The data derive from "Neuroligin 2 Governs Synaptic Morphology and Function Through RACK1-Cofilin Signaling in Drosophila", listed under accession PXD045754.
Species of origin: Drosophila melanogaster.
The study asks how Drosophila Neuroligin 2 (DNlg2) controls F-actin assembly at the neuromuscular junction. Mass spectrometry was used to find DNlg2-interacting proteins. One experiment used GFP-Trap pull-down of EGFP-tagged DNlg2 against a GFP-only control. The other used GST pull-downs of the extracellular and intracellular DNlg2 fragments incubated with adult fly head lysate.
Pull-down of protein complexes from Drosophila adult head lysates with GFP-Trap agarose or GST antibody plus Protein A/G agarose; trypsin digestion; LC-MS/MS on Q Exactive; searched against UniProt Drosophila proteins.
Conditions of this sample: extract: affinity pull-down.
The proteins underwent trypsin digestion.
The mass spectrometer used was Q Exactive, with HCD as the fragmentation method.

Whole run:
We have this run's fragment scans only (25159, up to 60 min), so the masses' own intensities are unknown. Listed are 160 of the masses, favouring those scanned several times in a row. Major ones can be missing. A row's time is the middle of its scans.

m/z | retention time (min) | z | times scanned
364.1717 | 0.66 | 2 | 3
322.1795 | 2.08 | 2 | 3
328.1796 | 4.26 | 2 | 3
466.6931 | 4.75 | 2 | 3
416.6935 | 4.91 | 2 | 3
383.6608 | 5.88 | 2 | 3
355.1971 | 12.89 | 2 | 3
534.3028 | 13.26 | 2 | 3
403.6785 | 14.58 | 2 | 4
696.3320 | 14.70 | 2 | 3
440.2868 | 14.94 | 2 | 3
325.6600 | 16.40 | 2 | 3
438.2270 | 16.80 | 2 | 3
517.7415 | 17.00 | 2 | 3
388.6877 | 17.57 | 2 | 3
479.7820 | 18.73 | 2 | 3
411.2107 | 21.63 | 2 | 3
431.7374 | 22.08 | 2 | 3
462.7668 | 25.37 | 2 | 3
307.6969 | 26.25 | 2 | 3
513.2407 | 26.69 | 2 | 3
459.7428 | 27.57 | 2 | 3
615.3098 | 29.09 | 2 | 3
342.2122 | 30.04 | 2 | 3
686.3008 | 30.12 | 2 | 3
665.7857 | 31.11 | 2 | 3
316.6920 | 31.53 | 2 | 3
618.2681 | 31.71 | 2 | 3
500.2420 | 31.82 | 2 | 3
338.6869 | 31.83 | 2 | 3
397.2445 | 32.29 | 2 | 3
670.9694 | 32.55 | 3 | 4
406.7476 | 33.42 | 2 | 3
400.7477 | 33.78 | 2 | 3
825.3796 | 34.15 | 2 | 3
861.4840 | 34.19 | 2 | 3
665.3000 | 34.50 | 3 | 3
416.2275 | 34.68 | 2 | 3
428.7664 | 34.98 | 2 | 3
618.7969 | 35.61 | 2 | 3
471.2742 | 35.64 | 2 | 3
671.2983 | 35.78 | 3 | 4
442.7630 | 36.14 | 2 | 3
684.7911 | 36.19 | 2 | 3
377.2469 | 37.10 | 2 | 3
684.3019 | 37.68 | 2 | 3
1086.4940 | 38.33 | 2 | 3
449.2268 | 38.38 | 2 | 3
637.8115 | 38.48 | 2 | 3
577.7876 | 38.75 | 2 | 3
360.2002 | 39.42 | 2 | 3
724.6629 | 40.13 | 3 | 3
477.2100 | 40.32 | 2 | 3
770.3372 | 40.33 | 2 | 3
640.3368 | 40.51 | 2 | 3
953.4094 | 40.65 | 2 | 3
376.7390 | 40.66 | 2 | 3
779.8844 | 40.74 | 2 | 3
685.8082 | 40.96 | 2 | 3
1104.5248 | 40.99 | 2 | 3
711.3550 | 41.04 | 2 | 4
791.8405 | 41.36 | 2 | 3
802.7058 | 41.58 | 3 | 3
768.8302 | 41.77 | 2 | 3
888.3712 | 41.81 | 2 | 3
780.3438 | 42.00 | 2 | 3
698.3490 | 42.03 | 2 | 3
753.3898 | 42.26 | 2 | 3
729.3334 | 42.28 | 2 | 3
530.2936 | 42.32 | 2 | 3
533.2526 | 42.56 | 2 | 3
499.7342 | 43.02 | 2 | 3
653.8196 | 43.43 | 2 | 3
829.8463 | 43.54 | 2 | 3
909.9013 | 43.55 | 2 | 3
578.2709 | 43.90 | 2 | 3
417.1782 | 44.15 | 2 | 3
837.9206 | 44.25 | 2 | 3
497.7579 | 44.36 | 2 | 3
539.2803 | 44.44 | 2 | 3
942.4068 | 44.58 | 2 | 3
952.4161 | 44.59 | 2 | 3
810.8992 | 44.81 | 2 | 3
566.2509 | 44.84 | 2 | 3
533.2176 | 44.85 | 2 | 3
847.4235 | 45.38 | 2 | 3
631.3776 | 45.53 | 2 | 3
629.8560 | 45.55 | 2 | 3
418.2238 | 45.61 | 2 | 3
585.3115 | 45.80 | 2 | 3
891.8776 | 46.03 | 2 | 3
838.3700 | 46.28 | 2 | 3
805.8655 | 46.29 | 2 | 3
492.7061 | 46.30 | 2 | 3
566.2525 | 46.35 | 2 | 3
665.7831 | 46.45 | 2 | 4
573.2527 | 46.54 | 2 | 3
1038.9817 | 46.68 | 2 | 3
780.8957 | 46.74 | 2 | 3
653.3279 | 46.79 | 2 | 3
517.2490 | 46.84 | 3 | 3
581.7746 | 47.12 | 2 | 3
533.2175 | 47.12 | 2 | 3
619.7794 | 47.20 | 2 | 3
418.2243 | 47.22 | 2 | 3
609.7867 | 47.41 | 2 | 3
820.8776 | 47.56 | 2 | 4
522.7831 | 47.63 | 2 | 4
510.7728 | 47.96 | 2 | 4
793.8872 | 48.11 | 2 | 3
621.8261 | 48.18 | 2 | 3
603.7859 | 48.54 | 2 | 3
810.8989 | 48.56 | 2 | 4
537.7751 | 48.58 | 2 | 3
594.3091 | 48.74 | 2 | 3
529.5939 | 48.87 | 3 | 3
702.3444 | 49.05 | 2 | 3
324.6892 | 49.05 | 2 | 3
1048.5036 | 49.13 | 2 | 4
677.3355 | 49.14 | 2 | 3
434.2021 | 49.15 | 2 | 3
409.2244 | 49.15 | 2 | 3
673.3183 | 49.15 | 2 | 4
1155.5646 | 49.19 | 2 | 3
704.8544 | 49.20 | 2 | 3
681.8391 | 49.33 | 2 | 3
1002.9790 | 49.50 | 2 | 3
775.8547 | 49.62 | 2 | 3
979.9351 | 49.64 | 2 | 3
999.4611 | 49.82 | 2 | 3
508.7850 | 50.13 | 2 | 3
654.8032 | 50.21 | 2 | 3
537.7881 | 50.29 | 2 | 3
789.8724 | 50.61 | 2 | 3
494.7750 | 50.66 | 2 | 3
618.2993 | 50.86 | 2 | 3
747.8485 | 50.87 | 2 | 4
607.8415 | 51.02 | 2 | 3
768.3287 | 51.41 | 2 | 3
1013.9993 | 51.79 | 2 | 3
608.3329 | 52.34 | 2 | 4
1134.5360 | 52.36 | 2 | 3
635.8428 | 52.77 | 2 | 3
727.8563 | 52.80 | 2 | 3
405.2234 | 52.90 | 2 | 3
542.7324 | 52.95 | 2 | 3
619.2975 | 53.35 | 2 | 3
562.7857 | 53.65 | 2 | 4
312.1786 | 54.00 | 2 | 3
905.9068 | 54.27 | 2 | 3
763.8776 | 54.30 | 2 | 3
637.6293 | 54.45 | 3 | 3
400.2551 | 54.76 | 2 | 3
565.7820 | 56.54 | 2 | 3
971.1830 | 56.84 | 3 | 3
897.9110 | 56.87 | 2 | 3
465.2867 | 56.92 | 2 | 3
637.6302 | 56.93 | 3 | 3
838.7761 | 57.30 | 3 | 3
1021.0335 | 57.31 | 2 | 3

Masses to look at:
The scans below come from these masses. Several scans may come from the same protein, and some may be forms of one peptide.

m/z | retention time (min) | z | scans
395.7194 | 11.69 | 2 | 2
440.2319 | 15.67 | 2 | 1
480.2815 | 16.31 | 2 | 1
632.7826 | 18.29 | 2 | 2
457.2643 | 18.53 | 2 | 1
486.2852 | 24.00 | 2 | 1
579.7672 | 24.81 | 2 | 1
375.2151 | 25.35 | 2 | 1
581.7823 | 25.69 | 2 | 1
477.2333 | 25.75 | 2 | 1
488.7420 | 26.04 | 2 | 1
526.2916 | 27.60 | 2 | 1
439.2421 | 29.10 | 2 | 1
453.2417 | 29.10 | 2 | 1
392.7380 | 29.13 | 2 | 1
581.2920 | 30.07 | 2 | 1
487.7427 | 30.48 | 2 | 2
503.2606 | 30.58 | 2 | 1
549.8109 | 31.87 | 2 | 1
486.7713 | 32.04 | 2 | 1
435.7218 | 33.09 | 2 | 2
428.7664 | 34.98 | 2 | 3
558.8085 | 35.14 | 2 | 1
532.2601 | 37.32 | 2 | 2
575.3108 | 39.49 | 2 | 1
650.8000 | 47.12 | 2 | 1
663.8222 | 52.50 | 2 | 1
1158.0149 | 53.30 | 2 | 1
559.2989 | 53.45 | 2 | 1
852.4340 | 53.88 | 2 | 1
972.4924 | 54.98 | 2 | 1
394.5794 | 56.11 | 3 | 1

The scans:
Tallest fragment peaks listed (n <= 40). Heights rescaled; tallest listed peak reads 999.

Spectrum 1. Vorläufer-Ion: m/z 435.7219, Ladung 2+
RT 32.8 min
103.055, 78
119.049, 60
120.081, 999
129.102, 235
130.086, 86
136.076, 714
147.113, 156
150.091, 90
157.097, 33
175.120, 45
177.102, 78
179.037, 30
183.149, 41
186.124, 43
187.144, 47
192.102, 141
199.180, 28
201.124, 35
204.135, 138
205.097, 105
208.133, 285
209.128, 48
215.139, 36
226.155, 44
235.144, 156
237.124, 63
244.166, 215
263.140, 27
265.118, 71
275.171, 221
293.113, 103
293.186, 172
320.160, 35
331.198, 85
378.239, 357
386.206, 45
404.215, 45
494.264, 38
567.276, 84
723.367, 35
What it could be:
- FGVYEAGK | confident, 99%
From: BcDNA.GH02431 (Dic1, Q9Y166)
Peaks accounted for: 120.08 -> imm F | 129.10 -> y1-H2O | 130.09 -> y1-NH3 | 136.08 -> imm Y | 147.11 -> y1 | 157.10 -> int GV | 177.10 -> a2 | 186.12 -> y2-H2O | 204.14 -> y2 | 205.10 -> b2 | 235.14 -> int VY-CO | 263.14 -> int VY | 265.12 -> int YE-CO | 275.17 -> y3 | 293.11 -> int YE | 320.16 -> int GVY | 386.21 -> y4-H2O | 404.22 -> y4 | 567.28 -> y5 | 723.37 -> y7

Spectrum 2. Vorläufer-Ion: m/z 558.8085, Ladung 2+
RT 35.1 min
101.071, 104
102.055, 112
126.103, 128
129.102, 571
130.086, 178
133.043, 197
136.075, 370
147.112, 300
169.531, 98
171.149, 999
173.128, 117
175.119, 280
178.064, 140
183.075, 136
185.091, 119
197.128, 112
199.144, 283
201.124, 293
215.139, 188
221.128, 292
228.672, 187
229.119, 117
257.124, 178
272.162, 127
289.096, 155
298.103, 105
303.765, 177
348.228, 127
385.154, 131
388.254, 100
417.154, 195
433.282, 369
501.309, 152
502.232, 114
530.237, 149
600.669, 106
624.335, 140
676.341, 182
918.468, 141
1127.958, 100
What it could be:
- VVELC[Carbamidomethyl]QQIK | likely, 70%
- another sequence or form | unlikely, 30%
From: Putative fatty acyl-CoA reductase CG8306 (CG8306, Q960W6), if the peptide is right
Peaks accounted for: 101.07 -> imm Q | 102.06 -> imm E | 129.10 -> y1-H2O | 130.09 -> y1-NH3 | 133.04 -> imm C(cam) | 147.11 -> y1 | 171.15 -> a2 | 199.14 -> b2 | 388.25 -> y3 | 417.15 -> int C[Carbamidomethyl]QQ | 502.23 -> int VELC[Carbamidomethyl] | 530.24 -> int LC[Carbamidomethyl]QQ | 676.34 -> y5 | 918.47 -> y7

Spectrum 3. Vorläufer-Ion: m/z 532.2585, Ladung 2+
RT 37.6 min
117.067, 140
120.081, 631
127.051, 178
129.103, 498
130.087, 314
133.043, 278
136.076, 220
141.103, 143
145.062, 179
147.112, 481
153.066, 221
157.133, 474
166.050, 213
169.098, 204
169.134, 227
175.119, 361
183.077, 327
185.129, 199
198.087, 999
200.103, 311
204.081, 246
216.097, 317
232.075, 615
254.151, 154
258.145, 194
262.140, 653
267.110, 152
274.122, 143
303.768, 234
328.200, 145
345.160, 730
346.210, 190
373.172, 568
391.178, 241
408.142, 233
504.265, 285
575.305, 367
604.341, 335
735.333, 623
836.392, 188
What it could be:
- GSALC[Carbamidomethyl]ALEDK | confident, 99%
From: Elongation factor Tu (mEFTu1, A1Z9E3)
Peaks accounted for: 117.07 -> a2 | 127.05 -> b2-H2O | 129.10 -> y1-H2O | 130.09 -> y1-NH3 | 133.04 -> imm C(cam) | 145.06 -> b2 | 147.11 -> y1 | 157.13 -> int AL-CO | 185.13 -> int AL | 198.09 -> b3-H2O | 204.08 -> int C[Carbamidomethyl]A-CO | 216.10 -> b3 | 232.08 -> int C[Carbamidomethyl]A | 262.14 -> y2 | 274.12 -> int LC[Carbamidomethyl] | 345.16 -> int ALC[Carbamidomethyl] | 373.17 -> y3-H2O | 391.18 -> y3 | 504.27 -> y4 | 575.31 -> y5 | 735.33 -> y6

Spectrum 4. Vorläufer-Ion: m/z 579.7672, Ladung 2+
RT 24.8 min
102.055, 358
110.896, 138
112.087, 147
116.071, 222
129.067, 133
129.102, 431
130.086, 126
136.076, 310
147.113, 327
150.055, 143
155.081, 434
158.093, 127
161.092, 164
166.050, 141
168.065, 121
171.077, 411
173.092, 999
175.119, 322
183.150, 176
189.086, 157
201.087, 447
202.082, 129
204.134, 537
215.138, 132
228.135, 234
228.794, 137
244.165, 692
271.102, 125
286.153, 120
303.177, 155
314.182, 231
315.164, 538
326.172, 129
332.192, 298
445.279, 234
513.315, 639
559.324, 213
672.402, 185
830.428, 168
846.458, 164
What it could be: no reliable match

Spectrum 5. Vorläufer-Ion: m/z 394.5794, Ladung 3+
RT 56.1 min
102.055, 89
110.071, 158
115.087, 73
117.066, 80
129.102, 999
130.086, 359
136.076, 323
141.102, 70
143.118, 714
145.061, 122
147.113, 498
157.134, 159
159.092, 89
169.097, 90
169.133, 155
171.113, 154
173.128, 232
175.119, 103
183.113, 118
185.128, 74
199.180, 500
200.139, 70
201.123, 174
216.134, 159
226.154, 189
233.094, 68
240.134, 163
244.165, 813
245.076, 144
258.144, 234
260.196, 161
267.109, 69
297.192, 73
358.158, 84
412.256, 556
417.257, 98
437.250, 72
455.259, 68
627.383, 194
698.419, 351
What it could be:
- LLSGLASKPAPK | probable, 90%
From: Succinate dehydrogenase [ubiquinone] iron-sulfur subunit, mitochondrial (SdhB, P21914)
Peaks accounted for: 129.10 -> y1-H2O | 130.09 -> y1-NH3 | 147.11 -> y1 | 199.18 -> a2 | 226.15 -> y2-H2O | 240.13 -> int LSG-H2O | 244.17 -> y2 | 258.14 -> int LSG | 297.19 -> y3-H2O | 412.26 -> y4 | 627.38 -> y6 | 698.42 -> y7

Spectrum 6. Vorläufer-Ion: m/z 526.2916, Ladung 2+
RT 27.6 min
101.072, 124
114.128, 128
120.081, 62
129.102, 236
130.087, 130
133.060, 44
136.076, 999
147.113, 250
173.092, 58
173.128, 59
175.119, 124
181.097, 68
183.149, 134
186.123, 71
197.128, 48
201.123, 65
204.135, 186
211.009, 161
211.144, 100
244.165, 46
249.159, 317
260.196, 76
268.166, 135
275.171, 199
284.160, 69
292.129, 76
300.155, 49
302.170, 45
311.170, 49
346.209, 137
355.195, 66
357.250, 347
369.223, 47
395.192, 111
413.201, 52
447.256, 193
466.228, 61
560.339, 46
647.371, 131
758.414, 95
What it could be:
- IYQSITAAGK | confident, 99%
From: Exocyst complex component 8 (exo84-RA, H1UUJ5)
Peaks accounted for: 101.07 -> imm Q | 129.10 -> y1-H2O | 130.09 -> y1-NH3 | 136.08 -> imm Y | 147.11 -> y1 | 173.09 -> int TA | 173.13 -> int SI-CO | 186.12 -> y2-H2O | 201.12 -> int SI | 204.14 -> y2 | 249.16 -> a2 | 275.17 -> y3 | 284.16 -> int SIT-H2O | 292.13 -> int YQ | 302.17 -> int SIT | 346.21 -> y4 | 447.26 -> y5 | 560.34 -> y6 | 647.37 -> y7

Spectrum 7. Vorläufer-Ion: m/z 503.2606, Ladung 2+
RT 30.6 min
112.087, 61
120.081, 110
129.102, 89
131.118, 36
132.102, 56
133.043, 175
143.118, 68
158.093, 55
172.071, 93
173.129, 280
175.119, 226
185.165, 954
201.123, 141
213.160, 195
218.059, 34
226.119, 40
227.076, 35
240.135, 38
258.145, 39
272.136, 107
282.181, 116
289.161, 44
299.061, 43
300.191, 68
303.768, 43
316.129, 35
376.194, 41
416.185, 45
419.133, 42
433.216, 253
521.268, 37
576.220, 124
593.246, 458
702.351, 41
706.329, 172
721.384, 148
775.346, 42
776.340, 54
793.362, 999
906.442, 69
What it could be:
- VISLC[Carbamidomethyl]GSNR | confident, 99%
From: GH10507p (Acp, Q9VKS9)
Peaks accounted for: 112.09 -> imm R-NH3 | 133.04 -> imm C(cam) | 158.09 -> y1-NH3 | 173.13 -> int IS-CO | 175.12 -> y1 | 185.17 -> a2 | 201.12 -> int IS | 213.16 -> b2 | 218.06 -> int C[Carbamidomethyl]G | 272.14 -> y2-NH3 | 282.18 -> b3-H2O | 289.16 -> y2 | 300.19 -> b3 | 376.19 -> y3 | 416.19 -> y4-NH3 | 419.13 -> int C[Carbamidomethyl]GSN | 433.22 -> y4 | 576.22 -> y5-NH3 | 593.25 -> y5 | 706.33 -> y6 | 775.35 -> y7-H2O | 776.34 -> y7-NH3 | 793.36 -> y7 | 906.44 -> y8

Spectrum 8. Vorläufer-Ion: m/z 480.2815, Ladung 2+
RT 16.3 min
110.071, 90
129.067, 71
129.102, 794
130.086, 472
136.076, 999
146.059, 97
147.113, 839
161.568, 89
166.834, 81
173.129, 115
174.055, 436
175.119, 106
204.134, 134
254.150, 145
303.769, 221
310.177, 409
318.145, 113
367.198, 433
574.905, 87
What it could be: unidentified

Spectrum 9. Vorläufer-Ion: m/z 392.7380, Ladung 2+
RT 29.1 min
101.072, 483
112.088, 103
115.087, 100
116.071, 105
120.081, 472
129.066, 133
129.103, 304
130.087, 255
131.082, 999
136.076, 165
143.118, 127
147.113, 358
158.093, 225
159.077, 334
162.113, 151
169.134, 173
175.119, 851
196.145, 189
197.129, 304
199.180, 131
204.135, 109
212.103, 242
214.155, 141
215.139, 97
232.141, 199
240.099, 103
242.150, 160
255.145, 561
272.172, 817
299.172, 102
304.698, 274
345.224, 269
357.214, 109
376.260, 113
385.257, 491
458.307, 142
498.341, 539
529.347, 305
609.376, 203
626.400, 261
What it could be:
- SAQIIPR | confident, 99%
From: E3 ubiquitin-protein ligase Ufd4 (Ufd4, Q9VL06)
Peaks accounted for: 101.07 -> imm Q | 112.09 -> imm R-NH3 | 131.08 -> a2 | 158.09 -> y1-NH3 | 159.08 -> b2 | 175.12 -> y1 | 214.16 -> int QI-CO | 242.15 -> int QI | 255.15 -> y2-NH3 | 272.17 -> y2 | 385.26 -> y3 | 498.34 -> y4 | 609.38 -> y5-NH3 | 626.40 -> y5

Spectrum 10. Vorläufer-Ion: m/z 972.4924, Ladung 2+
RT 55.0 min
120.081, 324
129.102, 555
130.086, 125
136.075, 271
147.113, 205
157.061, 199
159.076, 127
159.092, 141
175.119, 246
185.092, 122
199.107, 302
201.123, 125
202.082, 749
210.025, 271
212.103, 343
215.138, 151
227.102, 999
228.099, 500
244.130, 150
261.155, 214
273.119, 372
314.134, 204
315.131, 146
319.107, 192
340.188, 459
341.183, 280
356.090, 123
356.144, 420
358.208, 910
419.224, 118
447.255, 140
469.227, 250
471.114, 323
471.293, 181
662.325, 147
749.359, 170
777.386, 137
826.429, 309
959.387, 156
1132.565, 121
What it could be:
- SNASPEILASFPEELPNK picked at isotope +1 | probable, 90%
From: Venom allergen-1 (CG5106, Q0GTC5)
Peaks accounted for: 120.08 -> imm F | 129.10 -> y1-H2O | 130.09 -> y1-NH3 | 147.11 -> y1 | 202.08 -> b2 | 244.13 -> y2-NH3 | 261.16 -> y2 | 273.12 -> b3 | 314.13 -> int SPE | 340.19 -> int PEI | 341.18 -> y3-NH3 | 356.14 -> int PEE | 358.21 -> y3 | 469.23 -> int PEEL | 471.29 -> y4 | 826.43 -> y7

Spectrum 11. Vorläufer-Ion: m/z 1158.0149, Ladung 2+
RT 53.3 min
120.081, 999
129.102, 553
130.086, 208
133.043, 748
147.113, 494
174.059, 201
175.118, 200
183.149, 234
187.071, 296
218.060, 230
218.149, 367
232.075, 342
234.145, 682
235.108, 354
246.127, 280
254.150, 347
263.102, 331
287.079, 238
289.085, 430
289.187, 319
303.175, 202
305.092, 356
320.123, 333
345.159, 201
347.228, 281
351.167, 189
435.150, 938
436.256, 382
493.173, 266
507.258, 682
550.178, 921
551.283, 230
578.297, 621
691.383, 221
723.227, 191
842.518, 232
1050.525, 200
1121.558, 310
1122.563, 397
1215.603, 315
What it could be:
- EGIC[Carbamidomethyl]GSC[Carbamidomethyl]AMNIGGTNTLAC[Carbamidomethyl]ISK picked at isotope +1 | possible, 45%
- EGIC[Carbamidomethyl]GSC[Carbamidomethyl]AMN[Deamidated]IGGTNTLAC[Carbamidomethyl]ISK | unlikely, 20%
- EGIC[Carbamidomethyl]GSC[Carbamidomethyl]AMNIGGTN[Deamidated]TLAC[Carbamidomethyl]ISK | unlikely, 15%
- another sequence or form | unlikely, 20%
From: Succinate dehydrogenase [ubiquinone] iron-sulfur subunit, mitochondrial (SdhB, P21914), if the peptide is right
Fragments explained for the first candidate: 129.10 -> y1-H2O | 130.09 -> y1-NH3 | 133.04 -> imm C(cam) | 147.11 -> y1 | 187.07 -> b2 | 234.15 -> y2 | 287.08 -> int C[Carbamidomethyl]GS-H2O | 305.09 -> int C[Carbamidomethyl]GS | 345.16 -> int LAC[Carbamidomethyl] | 347.23 -> y3 | 507.26 -> y4 | 578.30 -> y5 | 691.38 -> y6 | 1121.56 -> y11 | 1122.56 -> y11 iso1

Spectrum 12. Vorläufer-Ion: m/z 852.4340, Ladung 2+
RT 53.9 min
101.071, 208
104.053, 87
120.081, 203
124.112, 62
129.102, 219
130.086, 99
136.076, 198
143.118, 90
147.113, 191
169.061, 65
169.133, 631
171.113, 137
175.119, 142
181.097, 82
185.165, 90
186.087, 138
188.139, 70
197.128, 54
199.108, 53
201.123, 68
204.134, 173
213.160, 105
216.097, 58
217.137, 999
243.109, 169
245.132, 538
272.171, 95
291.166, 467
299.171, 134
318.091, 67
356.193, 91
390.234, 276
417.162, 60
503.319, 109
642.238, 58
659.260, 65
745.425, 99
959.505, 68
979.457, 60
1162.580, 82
What it could be:
- IMLGQSDDVNQLVSGK | confident, 99%
From: 26S proteasome non-ATPase regulatory subunit 11 (Rpn6, Q7KLV9)
Peaks accounted for: 101.07 -> imm Q | 104.05 -> imm M | 129.10 -> y1-H2O | 130.09 -> y1-NH3 | 143.12 -> int LG-CO | 147.11 -> y1 | 171.11 -> int LG | 185.17 -> int LV-CO | 186.09 -> int GQ | 204.13 -> y2 | 213.16 -> int LV | 216.10 -> int QS | 217.14 -> a2 | 243.11 -> int NQ | 245.13 -> b2 | 291.17 -> y3 | 299.17 -> int LGQ | 318.09 -> int SDD | 356.19 -> int NQL | 390.23 -> y4 | 417.16 -> int SDDV | 503.32 -> y5 | 745.43 -> y7

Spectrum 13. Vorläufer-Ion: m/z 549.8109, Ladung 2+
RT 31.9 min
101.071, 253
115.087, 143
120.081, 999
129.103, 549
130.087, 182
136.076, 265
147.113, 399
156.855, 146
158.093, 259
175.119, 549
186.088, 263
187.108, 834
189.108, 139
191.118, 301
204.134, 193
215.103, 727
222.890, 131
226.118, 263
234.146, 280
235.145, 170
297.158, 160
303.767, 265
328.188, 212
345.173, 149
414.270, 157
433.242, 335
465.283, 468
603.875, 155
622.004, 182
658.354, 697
What it could be:
- DVIIPQAQSK | confident, 99%
From: Acyl-coenzyme A oxidase (CG17544, Q95TH0)
Peaks accounted for: 101.07 -> imm Q | 129.10 -> y1-H2O | 130.09 -> y1-NH3 | 147.11 -> y1 | 187.11 -> a2 | 215.10 -> b2 | 234.15 -> y2 | 297.16 -> int PQA | 328.19 -> b3 | 433.24 -> y4 | 658.35 -> y6

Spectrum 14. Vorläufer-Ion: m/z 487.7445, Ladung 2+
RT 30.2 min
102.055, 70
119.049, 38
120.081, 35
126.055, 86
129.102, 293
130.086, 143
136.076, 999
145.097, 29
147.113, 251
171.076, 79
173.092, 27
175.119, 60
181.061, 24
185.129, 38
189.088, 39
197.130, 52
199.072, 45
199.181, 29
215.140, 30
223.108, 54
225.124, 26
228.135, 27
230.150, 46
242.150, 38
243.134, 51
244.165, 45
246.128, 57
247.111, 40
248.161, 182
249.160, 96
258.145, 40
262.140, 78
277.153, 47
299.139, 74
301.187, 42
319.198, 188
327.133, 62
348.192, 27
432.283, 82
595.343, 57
What it could be:
- ESYYIATK | confident, 99%
From: IP11040p (Dmel\CG18547, Q9VGF3)
Peaks accounted for: 102.06 -> a1 | 129.10 -> y1-H2O | 130.09 -> y1-NH3 | 136.08 -> imm Y | 145.10 -> int AT-CO | 147.11 -> y1 | 173.09 -> int AT | 185.13 -> int IA | 189.09 -> a2 | 199.07 -> b2-H2O | 230.15 -> y2-H2O | 248.16 -> y2 | 249.16 -> int YI-CO | 277.15 -> int YI | 299.14 -> int YY-CO | 301.19 -> y3-H2O | 319.20 -> y3 | 327.13 -> int YY | 348.19 -> int YIA | 432.28 -> y4 | 595.34 -> y5

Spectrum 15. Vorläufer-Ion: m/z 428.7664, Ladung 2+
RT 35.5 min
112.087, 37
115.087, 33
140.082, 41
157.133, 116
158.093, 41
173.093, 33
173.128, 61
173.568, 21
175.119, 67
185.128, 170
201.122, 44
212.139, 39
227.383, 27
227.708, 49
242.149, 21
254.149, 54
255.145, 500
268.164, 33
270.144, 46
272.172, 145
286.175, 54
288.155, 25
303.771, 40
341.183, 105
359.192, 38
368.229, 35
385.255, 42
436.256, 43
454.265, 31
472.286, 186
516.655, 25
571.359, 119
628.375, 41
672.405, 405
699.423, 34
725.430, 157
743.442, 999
What it could be: no peptide assigned

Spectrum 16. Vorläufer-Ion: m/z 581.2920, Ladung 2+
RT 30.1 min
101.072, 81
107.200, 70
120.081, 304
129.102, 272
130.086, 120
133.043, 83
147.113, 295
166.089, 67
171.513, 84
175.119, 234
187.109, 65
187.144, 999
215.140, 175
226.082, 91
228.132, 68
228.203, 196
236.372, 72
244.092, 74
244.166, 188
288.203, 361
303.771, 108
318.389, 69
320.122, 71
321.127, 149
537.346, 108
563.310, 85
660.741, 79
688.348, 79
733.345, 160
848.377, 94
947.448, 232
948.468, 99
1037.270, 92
What it could be:
- TIVDNESDLR | confident, 99%
From: Megalin, isoform A (mgl, A8JTM7)
Peaks accounted for: 175.12 -> y1 | 187.14 -> a2 | 215.14 -> b2 | 226.08 -> int NE-H2O | 244.09 -> int NE | 288.20 -> y2 | 733.35 -> y6 | 848.38 -> y7 | 947.45 -> y8

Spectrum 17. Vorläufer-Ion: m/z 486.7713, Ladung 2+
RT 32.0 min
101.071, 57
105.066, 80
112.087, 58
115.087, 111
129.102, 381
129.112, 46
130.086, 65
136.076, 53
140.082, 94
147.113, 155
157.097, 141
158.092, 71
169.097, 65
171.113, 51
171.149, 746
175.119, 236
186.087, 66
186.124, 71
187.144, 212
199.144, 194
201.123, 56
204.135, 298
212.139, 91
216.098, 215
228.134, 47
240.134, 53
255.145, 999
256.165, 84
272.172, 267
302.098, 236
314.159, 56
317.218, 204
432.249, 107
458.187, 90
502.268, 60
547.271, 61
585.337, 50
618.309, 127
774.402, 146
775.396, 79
What it could be:
- VVGVADDIGK | confident, 99%
From: E3 ubiquitin-protein ligase Ufd4 (Ufd4, Q9VL06)
Peaks accounted for: 129.10 -> y1-H2O | 130.09 -> y1-NH3 | 147.11 -> y1 | 171.15 -> a2 | 186.12 -> y2-H2O | 199.14 -> b2 | 204.14 -> y2 | 228.13 -> int GVA | 256.17 -> b3 | 302.10 -> int ADD | 317.22 -> y3 | 432.25 -> y4 | 547.27 -> y5 | 618.31 -> y6 | 774.40 -> y8

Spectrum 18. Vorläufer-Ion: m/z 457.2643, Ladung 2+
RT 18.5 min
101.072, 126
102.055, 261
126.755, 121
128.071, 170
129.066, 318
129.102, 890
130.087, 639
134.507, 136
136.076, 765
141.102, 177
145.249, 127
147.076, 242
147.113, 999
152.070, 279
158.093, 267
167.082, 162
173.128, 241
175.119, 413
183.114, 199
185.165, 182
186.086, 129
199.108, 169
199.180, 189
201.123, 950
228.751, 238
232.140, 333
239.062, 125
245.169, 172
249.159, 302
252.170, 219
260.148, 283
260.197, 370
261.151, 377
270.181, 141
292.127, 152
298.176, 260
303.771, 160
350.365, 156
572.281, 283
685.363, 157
What it could be: unassigned

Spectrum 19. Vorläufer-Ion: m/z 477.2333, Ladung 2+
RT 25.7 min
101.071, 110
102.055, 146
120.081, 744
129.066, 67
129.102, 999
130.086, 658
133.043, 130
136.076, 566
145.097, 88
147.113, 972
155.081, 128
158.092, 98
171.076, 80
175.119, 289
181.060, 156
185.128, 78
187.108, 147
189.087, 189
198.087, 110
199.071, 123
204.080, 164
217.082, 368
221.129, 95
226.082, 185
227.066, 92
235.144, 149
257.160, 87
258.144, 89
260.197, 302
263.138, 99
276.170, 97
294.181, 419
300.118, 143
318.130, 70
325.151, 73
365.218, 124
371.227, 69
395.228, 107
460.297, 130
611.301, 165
What it could be:
- QDVSETFK | confident, 99%
From: KIF-binding protein (CG14043, Q9VMX1)
Peaks accounted for: 101.07 -> a1 | 102.06 -> imm E | 120.08 -> imm F | 129.10 -> y1-H2O | 130.09 -> y1-NH3 | 147.11 -> y1 | 226.08 -> b2-H2O | 227.07 -> b2-NH3 | 276.17 -> y2-H2O | 294.18 -> y2 | 300.12 -> int SET-H2O | 318.13 -> int SET | 325.15 -> b3-H2O | 395.23 -> y3 | 611.30 -> y5

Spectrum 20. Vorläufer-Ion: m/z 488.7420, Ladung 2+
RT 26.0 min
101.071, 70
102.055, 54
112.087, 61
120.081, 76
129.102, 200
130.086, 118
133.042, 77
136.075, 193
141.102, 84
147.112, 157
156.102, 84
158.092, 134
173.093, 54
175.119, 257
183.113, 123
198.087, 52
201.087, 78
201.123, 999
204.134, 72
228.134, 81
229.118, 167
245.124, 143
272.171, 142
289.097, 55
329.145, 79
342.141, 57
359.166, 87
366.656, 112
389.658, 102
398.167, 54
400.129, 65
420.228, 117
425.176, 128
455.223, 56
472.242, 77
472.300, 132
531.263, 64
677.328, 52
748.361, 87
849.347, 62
What it could be:
- DLAEQC[Carbamidomethyl]IK | confident, 98%
From: E3 ubiquitin-protein ligase Ufd4 (Ufd4, Q9VL06)
Peaks accounted for: 101.07 -> imm Q | 102.06 -> imm E | 129.10 -> y1-H2O | 130.09 -> y1-NH3 | 133.04 -> imm C(cam) | 147.11 -> y1 | 201.12 -> a2 | 229.12 -> b2 | 329.15 -> int AEQ | 420.23 -> y3 | 531.26 -> y4-NH3 | 677.33 -> y5 | 748.36 -> y6

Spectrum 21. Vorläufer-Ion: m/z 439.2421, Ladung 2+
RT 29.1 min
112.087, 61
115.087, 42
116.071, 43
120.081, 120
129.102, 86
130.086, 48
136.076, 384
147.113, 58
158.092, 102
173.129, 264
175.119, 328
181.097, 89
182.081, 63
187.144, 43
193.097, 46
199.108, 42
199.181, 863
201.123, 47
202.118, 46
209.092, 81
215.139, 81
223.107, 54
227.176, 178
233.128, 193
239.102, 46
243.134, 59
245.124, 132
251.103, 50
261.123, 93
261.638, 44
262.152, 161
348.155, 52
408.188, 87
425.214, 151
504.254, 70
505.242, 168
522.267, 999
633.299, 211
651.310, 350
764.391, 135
What it could be:
- IIEPYSR | confident, 99%
From: 26S proteasome non-ATPase regulatory subunit 11 (Rpn6, Q7KLV9)
Peaks accounted for: 112.09 -> imm R-NH3 | 136.08 -> imm Y | 158.09 -> y1-NH3 | 175.12 -> y1 | 199.18 -> a2 | 215.14 -> int IE-CO | 223.11 -> int YS-CO | 227.18 -> b2 | 233.13 -> int PY-CO | 243.13 -> int IE | 245.12 -> y2-NH3 | 251.10 -> int YS | 261.12 -> int PY | 261.64 -> y4++ | 262.15 -> y2 | 348.16 -> int PYS | 408.19 -> y3-NH3 | 425.21 -> y3 | 504.25 -> y4-H2O | 505.24 -> y4-NH3 | 522.27 -> y4 | 633.30 -> y5-H2O | 651.31 -> y5 | 764.39 -> y6

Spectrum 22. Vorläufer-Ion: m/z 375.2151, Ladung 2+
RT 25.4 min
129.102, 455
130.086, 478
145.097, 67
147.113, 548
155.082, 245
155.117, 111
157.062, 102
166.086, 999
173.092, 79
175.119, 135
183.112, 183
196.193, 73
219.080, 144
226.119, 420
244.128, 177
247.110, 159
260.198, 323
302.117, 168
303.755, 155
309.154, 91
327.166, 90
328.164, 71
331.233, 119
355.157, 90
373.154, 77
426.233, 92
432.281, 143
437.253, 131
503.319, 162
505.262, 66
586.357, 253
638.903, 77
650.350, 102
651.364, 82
What it could be:
- VM[Oxidation]ATALK | confident, 99%
From: ATP synthase subunit O, mitochondrial (ATPsynO, Q24439)
Peaks accounted for: 129.10 -> y1-H2O | 130.09 -> y1-NH3 | 147.11 -> y1 | 183.11 -> b2-CH4SO | 226.12 -> int ATA-H2O | 244.13 -> int ATA | 247.11 -> b2 | 260.20 -> y2 | 331.23 -> y3 | 426.23 -> b5-CH4SO | 432.28 -> y4 | 503.32 -> y5 | 586.36 -> y6-CH4SO | 650.35 -> y6

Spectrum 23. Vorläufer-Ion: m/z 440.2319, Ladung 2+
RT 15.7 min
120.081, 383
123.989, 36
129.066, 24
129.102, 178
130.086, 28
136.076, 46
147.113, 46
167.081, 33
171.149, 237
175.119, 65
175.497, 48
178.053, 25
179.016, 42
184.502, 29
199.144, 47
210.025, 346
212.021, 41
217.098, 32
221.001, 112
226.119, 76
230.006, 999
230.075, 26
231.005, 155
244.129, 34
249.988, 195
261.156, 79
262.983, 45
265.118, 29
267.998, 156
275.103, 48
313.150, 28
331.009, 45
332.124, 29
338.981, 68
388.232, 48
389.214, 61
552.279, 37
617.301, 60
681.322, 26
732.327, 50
What it could be:
- VVEYGANK | confident, 99%
From: RH40749p (Cpr97Ea, Q6NR62)
Peaks accounted for: 129.10 -> y1-H2O | 130.09 -> y1-NH3 | 136.08 -> imm Y | 147.11 -> y1 | 171.15 -> a2 | 199.14 -> b2 | 244.13 -> y2-NH3 | 261.16 -> y2 | 389.21 -> y4 | 552.28 -> y5 | 681.32 -> y6

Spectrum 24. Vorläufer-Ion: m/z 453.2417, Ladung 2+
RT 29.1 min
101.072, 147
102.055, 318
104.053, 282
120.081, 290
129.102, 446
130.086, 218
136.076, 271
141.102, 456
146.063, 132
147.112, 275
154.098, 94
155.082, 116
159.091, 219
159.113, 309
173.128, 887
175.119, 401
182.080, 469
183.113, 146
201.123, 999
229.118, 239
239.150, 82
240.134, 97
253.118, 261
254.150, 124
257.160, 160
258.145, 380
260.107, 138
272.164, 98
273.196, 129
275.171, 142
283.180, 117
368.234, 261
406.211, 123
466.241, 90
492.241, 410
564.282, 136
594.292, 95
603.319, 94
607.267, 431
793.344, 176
What it could be:
- VELSAMQK | confident, 99%
From: Chromodomain-helicase-DNA-binding protein Mi-2 homolog (Mi-2, O97159)
Peaks accounted for: 101.07 -> imm Q | 102.06 -> imm E | 104.05 -> imm M | 129.10 -> y1-H2O | 130.09 -> y1-NH3 | 147.11 -> y1 | 201.12 -> a2 | 229.12 -> b2 | 257.16 -> y2-H2O | 258.15 -> y2-NH3 | 275.17 -> y2 | 406.21 -> y3 | 564.28 -> y5

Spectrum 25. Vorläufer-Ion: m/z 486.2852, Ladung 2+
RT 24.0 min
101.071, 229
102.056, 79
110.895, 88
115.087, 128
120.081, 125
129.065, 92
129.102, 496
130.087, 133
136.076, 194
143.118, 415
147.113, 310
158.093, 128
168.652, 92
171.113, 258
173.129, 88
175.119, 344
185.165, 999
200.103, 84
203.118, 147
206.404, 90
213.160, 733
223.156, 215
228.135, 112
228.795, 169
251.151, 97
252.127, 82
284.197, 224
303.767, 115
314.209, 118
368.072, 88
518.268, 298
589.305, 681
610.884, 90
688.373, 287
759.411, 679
What it could be:
- LVAVAGANTR | confident, 99%
From: trypsin (Q29QE7)
Peaks accounted for: 101.07 -> int AG-CO | 129.07 -> int AG | 143.12 -> int VA-CO | 158.09 -> y1-NH3 | 171.11 -> int VA | 175.12 -> y1 | 185.17 -> a2 | 200.10 -> int AGA | 213.16 -> b2 | 228.14 -> int VAG | 284.20 -> b3 | 518.27 -> y5 | 589.31 -> y6 | 688.37 -> y7 | 759.41 -> y8

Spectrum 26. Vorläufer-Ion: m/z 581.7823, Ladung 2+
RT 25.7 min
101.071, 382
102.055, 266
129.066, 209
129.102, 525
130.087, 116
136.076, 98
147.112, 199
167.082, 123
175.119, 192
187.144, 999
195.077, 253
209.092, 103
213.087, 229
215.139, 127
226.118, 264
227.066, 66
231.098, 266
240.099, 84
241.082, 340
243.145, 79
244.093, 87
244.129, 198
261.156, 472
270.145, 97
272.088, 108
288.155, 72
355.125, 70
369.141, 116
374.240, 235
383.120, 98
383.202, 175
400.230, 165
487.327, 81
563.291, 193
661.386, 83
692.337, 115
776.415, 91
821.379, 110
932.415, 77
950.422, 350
What it could be:
- EEQDSSLLNK | confident, 99%
From: 26S proteasome non-ATPase regulatory subunit 11 (Rpn6, Q7KLV9)
Peaks accounted for: 101.07 -> imm Q | 102.06 -> a1 | 129.10 -> y1-H2O | 130.09 -> y1-NH3 | 147.11 -> y1 | 231.10 -> a2 | 241.08 -> b2-H2O | 243.15 -> y2-H2O | 244.13 -> y2-NH3 | 261.16 -> y2 | 270.15 -> int SSL-H2O | 288.16 -> int SSL | 369.14 -> b3-H2O | 374.24 -> y3 | 487.33 -> y4 | 661.39 -> y6 | 776.42 -> y7
Probably co-isolated: TIEEEYPQR (2+), giving 175.12 -> y1 | 215.14 -> b2 | 400.23 -> y3 | 563.29 -> y4 | 692.34 -> y5 | 821.38 -> y6 | 950.42 -> y7

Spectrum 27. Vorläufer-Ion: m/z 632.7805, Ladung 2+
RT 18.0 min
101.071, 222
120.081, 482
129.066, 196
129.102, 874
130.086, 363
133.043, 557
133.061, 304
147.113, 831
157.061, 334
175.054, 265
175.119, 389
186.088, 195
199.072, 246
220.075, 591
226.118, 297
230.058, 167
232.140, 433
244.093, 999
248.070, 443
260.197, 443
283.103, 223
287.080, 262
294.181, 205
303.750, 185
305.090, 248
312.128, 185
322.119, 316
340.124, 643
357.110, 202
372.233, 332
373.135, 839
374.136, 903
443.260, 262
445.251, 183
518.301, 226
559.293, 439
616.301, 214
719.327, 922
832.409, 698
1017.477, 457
What it could be:
- C[Carbamidomethyl]SGQLC[Carbamidomethyl]NNVGR | confident, 99%
From: GH06474p (Dmel\CG4377, Q9W2C4)
Peaks accounted for: 101.07 -> imm Q | 133.04 -> a1 | 175.12 -> y1 | 220.08 -> a2 | 230.06 -> b2-H2O | 232.14 -> y2 | 248.07 -> b2 | 287.08 -> b3-H2O | 305.09 -> b3 | 445.25 -> y4 | 559.29 -> y5 | 719.33 -> y6 | 832.41 -> y7

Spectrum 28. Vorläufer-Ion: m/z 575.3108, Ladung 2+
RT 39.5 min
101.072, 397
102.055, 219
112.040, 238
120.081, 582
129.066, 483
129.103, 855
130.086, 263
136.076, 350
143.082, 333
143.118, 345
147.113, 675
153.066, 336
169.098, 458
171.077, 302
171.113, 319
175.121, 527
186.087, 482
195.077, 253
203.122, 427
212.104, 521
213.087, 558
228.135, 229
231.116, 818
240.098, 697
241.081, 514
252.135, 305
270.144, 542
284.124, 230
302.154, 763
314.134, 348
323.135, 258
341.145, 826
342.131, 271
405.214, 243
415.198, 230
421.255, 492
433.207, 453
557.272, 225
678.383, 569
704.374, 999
What it could be:
- [Acetyl]-SQTLPATYVK | possible, 60%
- another sequence or form | possible, 40%
From: IP11040p (Dmel\CG18547, Q9VGF3), if the peptide is right
Peaks accounted for: 101.07 -> imm Q | 102.06 -> a1 | 129.10 -> y1-H2O | 130.09 -> y1-NH3 | 136.08 -> imm Y | 147.11 -> y1 | 240.10 -> b2-H2O | 241.08 -> b2-NH3 | 252.14 -> int PAT-H2O | 270.14 -> int PAT | 341.15 -> b3-H2O | 342.13 -> b3-NH3 | 433.21 -> int PATY | 678.38 -> y6

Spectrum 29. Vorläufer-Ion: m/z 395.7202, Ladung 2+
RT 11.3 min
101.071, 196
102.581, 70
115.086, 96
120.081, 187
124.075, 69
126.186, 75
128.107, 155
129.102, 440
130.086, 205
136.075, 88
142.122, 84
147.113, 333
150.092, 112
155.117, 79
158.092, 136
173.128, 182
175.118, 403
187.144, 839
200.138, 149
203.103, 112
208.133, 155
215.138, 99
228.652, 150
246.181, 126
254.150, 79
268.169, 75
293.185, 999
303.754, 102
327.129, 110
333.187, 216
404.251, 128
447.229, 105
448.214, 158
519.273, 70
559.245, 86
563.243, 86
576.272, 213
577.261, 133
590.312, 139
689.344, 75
What it could be: no peptide assigned

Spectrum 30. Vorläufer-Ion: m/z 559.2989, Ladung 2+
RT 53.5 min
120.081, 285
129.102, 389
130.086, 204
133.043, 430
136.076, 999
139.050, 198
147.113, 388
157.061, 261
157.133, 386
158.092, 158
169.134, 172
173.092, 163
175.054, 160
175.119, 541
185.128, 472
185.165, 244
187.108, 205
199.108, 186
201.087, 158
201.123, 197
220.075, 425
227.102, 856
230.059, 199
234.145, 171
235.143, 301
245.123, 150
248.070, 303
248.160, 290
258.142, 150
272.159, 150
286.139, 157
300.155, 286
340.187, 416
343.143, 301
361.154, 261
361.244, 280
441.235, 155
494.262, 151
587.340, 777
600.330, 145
What it could be:
- C[Carbamidomethyl]SLAVPEITK | confident, 99%
From: Ferritin heavy chain (Fer1HCH, Q7KRU8)
Peaks accounted for: 129.10 -> y1-H2O | 130.09 -> y1-NH3 | 133.04 -> a1 | 147.11 -> y1 | 220.08 -> a2 | 230.06 -> b2-H2O | 248.07 -> b2 | 248.16 -> y2 | 272.16 -> int SLA | 340.19 -> int PEI | 343.14 -> b3-H2O | 361.15 -> b3 | 361.24 -> y3 | 441.24 -> int PEIT | 587.34 -> y5

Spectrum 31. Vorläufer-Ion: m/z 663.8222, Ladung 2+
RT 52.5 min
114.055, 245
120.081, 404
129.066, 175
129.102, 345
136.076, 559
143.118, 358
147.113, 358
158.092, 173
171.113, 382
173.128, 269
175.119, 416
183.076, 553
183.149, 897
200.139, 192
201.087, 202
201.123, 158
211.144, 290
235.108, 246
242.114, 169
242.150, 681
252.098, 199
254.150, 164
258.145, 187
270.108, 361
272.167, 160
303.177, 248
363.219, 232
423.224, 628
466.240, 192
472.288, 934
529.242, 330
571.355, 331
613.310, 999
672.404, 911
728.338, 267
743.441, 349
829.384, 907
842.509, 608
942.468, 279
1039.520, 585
What it could be:
- [Acetyl]-ASSPITDFYAGR | confident, 99%
From: Putative fatty acyl-CoA reductase CG8306 (CG8306, Q960W6)
Peaks accounted for: 114.06 -> b1 | 120.08 -> imm F | 129.07 -> int AG | 136.08 -> imm Y | 158.09 -> y1-NH3 | 175.12 -> y1 | 183.08 -> b2-H2O | 183.15 -> int PI-CO | 201.09 -> b2 | 211.14 -> int PI | 235.11 -> int YA | 270.11 -> b3-H2O | 303.18 -> y3 | 466.24 -> y4 | 613.31 -> y5 | 728.34 -> y6 | 829.38 -> y7 | 942.47 -> y8 | 1039.52 -> y9

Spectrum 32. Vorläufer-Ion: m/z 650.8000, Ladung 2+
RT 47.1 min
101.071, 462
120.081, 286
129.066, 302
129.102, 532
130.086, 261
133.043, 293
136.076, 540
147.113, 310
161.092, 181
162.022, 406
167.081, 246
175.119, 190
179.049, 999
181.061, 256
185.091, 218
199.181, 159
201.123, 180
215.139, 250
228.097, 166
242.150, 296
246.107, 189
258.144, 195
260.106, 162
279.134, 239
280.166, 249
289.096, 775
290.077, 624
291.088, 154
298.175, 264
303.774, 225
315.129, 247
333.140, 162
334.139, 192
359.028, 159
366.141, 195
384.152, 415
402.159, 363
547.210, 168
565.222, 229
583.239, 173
What it could be: not identified

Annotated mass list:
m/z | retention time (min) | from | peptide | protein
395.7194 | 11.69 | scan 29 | unassigned | -
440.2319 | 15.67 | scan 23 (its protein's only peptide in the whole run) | VVEYGANK | Cpr97Ea (rests on one peptide)
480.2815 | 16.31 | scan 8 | unassigned | -
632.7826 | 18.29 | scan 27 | C[Carbamidomethyl]SGQLC[Carbamidomethyl]NNVGR | GH06474p (Q9W2C4)
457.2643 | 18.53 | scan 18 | unassigned | -
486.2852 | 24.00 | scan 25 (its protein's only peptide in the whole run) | LVAVAGANTR | trypsin (Q29QE7) (rests on one peptide)
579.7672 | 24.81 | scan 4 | unassigned | -
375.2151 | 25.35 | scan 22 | VM[Oxidation]ATALK | ATPsynO
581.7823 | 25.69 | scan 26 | EEQDSSLLNK | Rpn6
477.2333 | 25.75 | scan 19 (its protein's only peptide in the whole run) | QDVSETFK | CG14043 (rests on one peptide)
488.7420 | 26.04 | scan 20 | DLAEQC[Carbamidomethyl]IK | Ufd4
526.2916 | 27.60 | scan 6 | IYQSITAAGK | exo84-RA
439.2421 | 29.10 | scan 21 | IIEPYSR | Rpn6
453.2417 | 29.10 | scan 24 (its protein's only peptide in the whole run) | VELSAMQK | Mi-2 (rests on one peptide)
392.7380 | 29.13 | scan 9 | SAQIIPR | Ufd4
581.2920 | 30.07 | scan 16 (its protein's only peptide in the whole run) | TIVDNESDLR | mgl (rests on one peptide)
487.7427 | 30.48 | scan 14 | ESYYIATK | IP11040p (Q9VGF3)
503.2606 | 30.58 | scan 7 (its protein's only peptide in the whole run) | VISLC[Carbamidomethyl]GSNR | Acp (rests on one peptide)
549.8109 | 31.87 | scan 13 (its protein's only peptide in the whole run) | DVIIPQAQSK | Acyl-coenzyme A oxidase (Q95TH0) (rests on one peptide)
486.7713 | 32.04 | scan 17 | VVGVADDIGK | Ufd4
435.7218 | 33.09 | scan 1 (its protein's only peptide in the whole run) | FGVYEAGK | Dic1 (rests on one peptide)
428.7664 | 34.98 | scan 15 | unassigned | -
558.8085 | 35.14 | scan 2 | VVELC[Carbamidomethyl]QQIK (uncertain) | CG8306, if the peptide is right
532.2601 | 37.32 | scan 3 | GSALC[Carbamidomethyl]ALEDK | mEFTu1
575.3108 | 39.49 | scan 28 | [Acetyl]-SQTLPATYVK (uncertain) | IP11040p (Q9VGF3), if the peptide is right
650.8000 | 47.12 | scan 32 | unassigned | -
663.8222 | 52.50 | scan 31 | [Acetyl]-ASSPITDFYAGR | CG8306
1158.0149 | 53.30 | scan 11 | EGIC[Carbamidomethyl]GSC[Carbamidomethyl]AMNIGGTNTLAC[Carbamidomethyl]ISK picked at isotope +1 (only a guess) | SdhB, if the peptide is right
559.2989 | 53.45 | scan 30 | C[Carbamidomethyl]SLAVPEITK | Fer1HCH
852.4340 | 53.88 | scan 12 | IMLGQSDDVNQLVSGK | Rpn6
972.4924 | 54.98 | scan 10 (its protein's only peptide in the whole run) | SNASPEILASFPEELPNK picked at isotope +1 | Venom allergen-1 (Q0GTC5) (rests on one peptide)
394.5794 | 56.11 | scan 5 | LLSGLASKPAPK | SdhB

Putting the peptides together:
- Scans 9, 17 and 20: 3 peptides of E3 ubiquitin-protein ligase Ufd4 (Ufd4, Q9VL06). These scans cover residues 118-125, 899-905 and 1298-1307 of its 2727 residues.
- Scans 12, 21 and 26: 3 peptides of 26S proteasome non-ATPase regulatory subunit 11 (Rpn6, Q7KLV9). These scans cover residues 19-28, 259-274 and 338-344 of its 422 residues.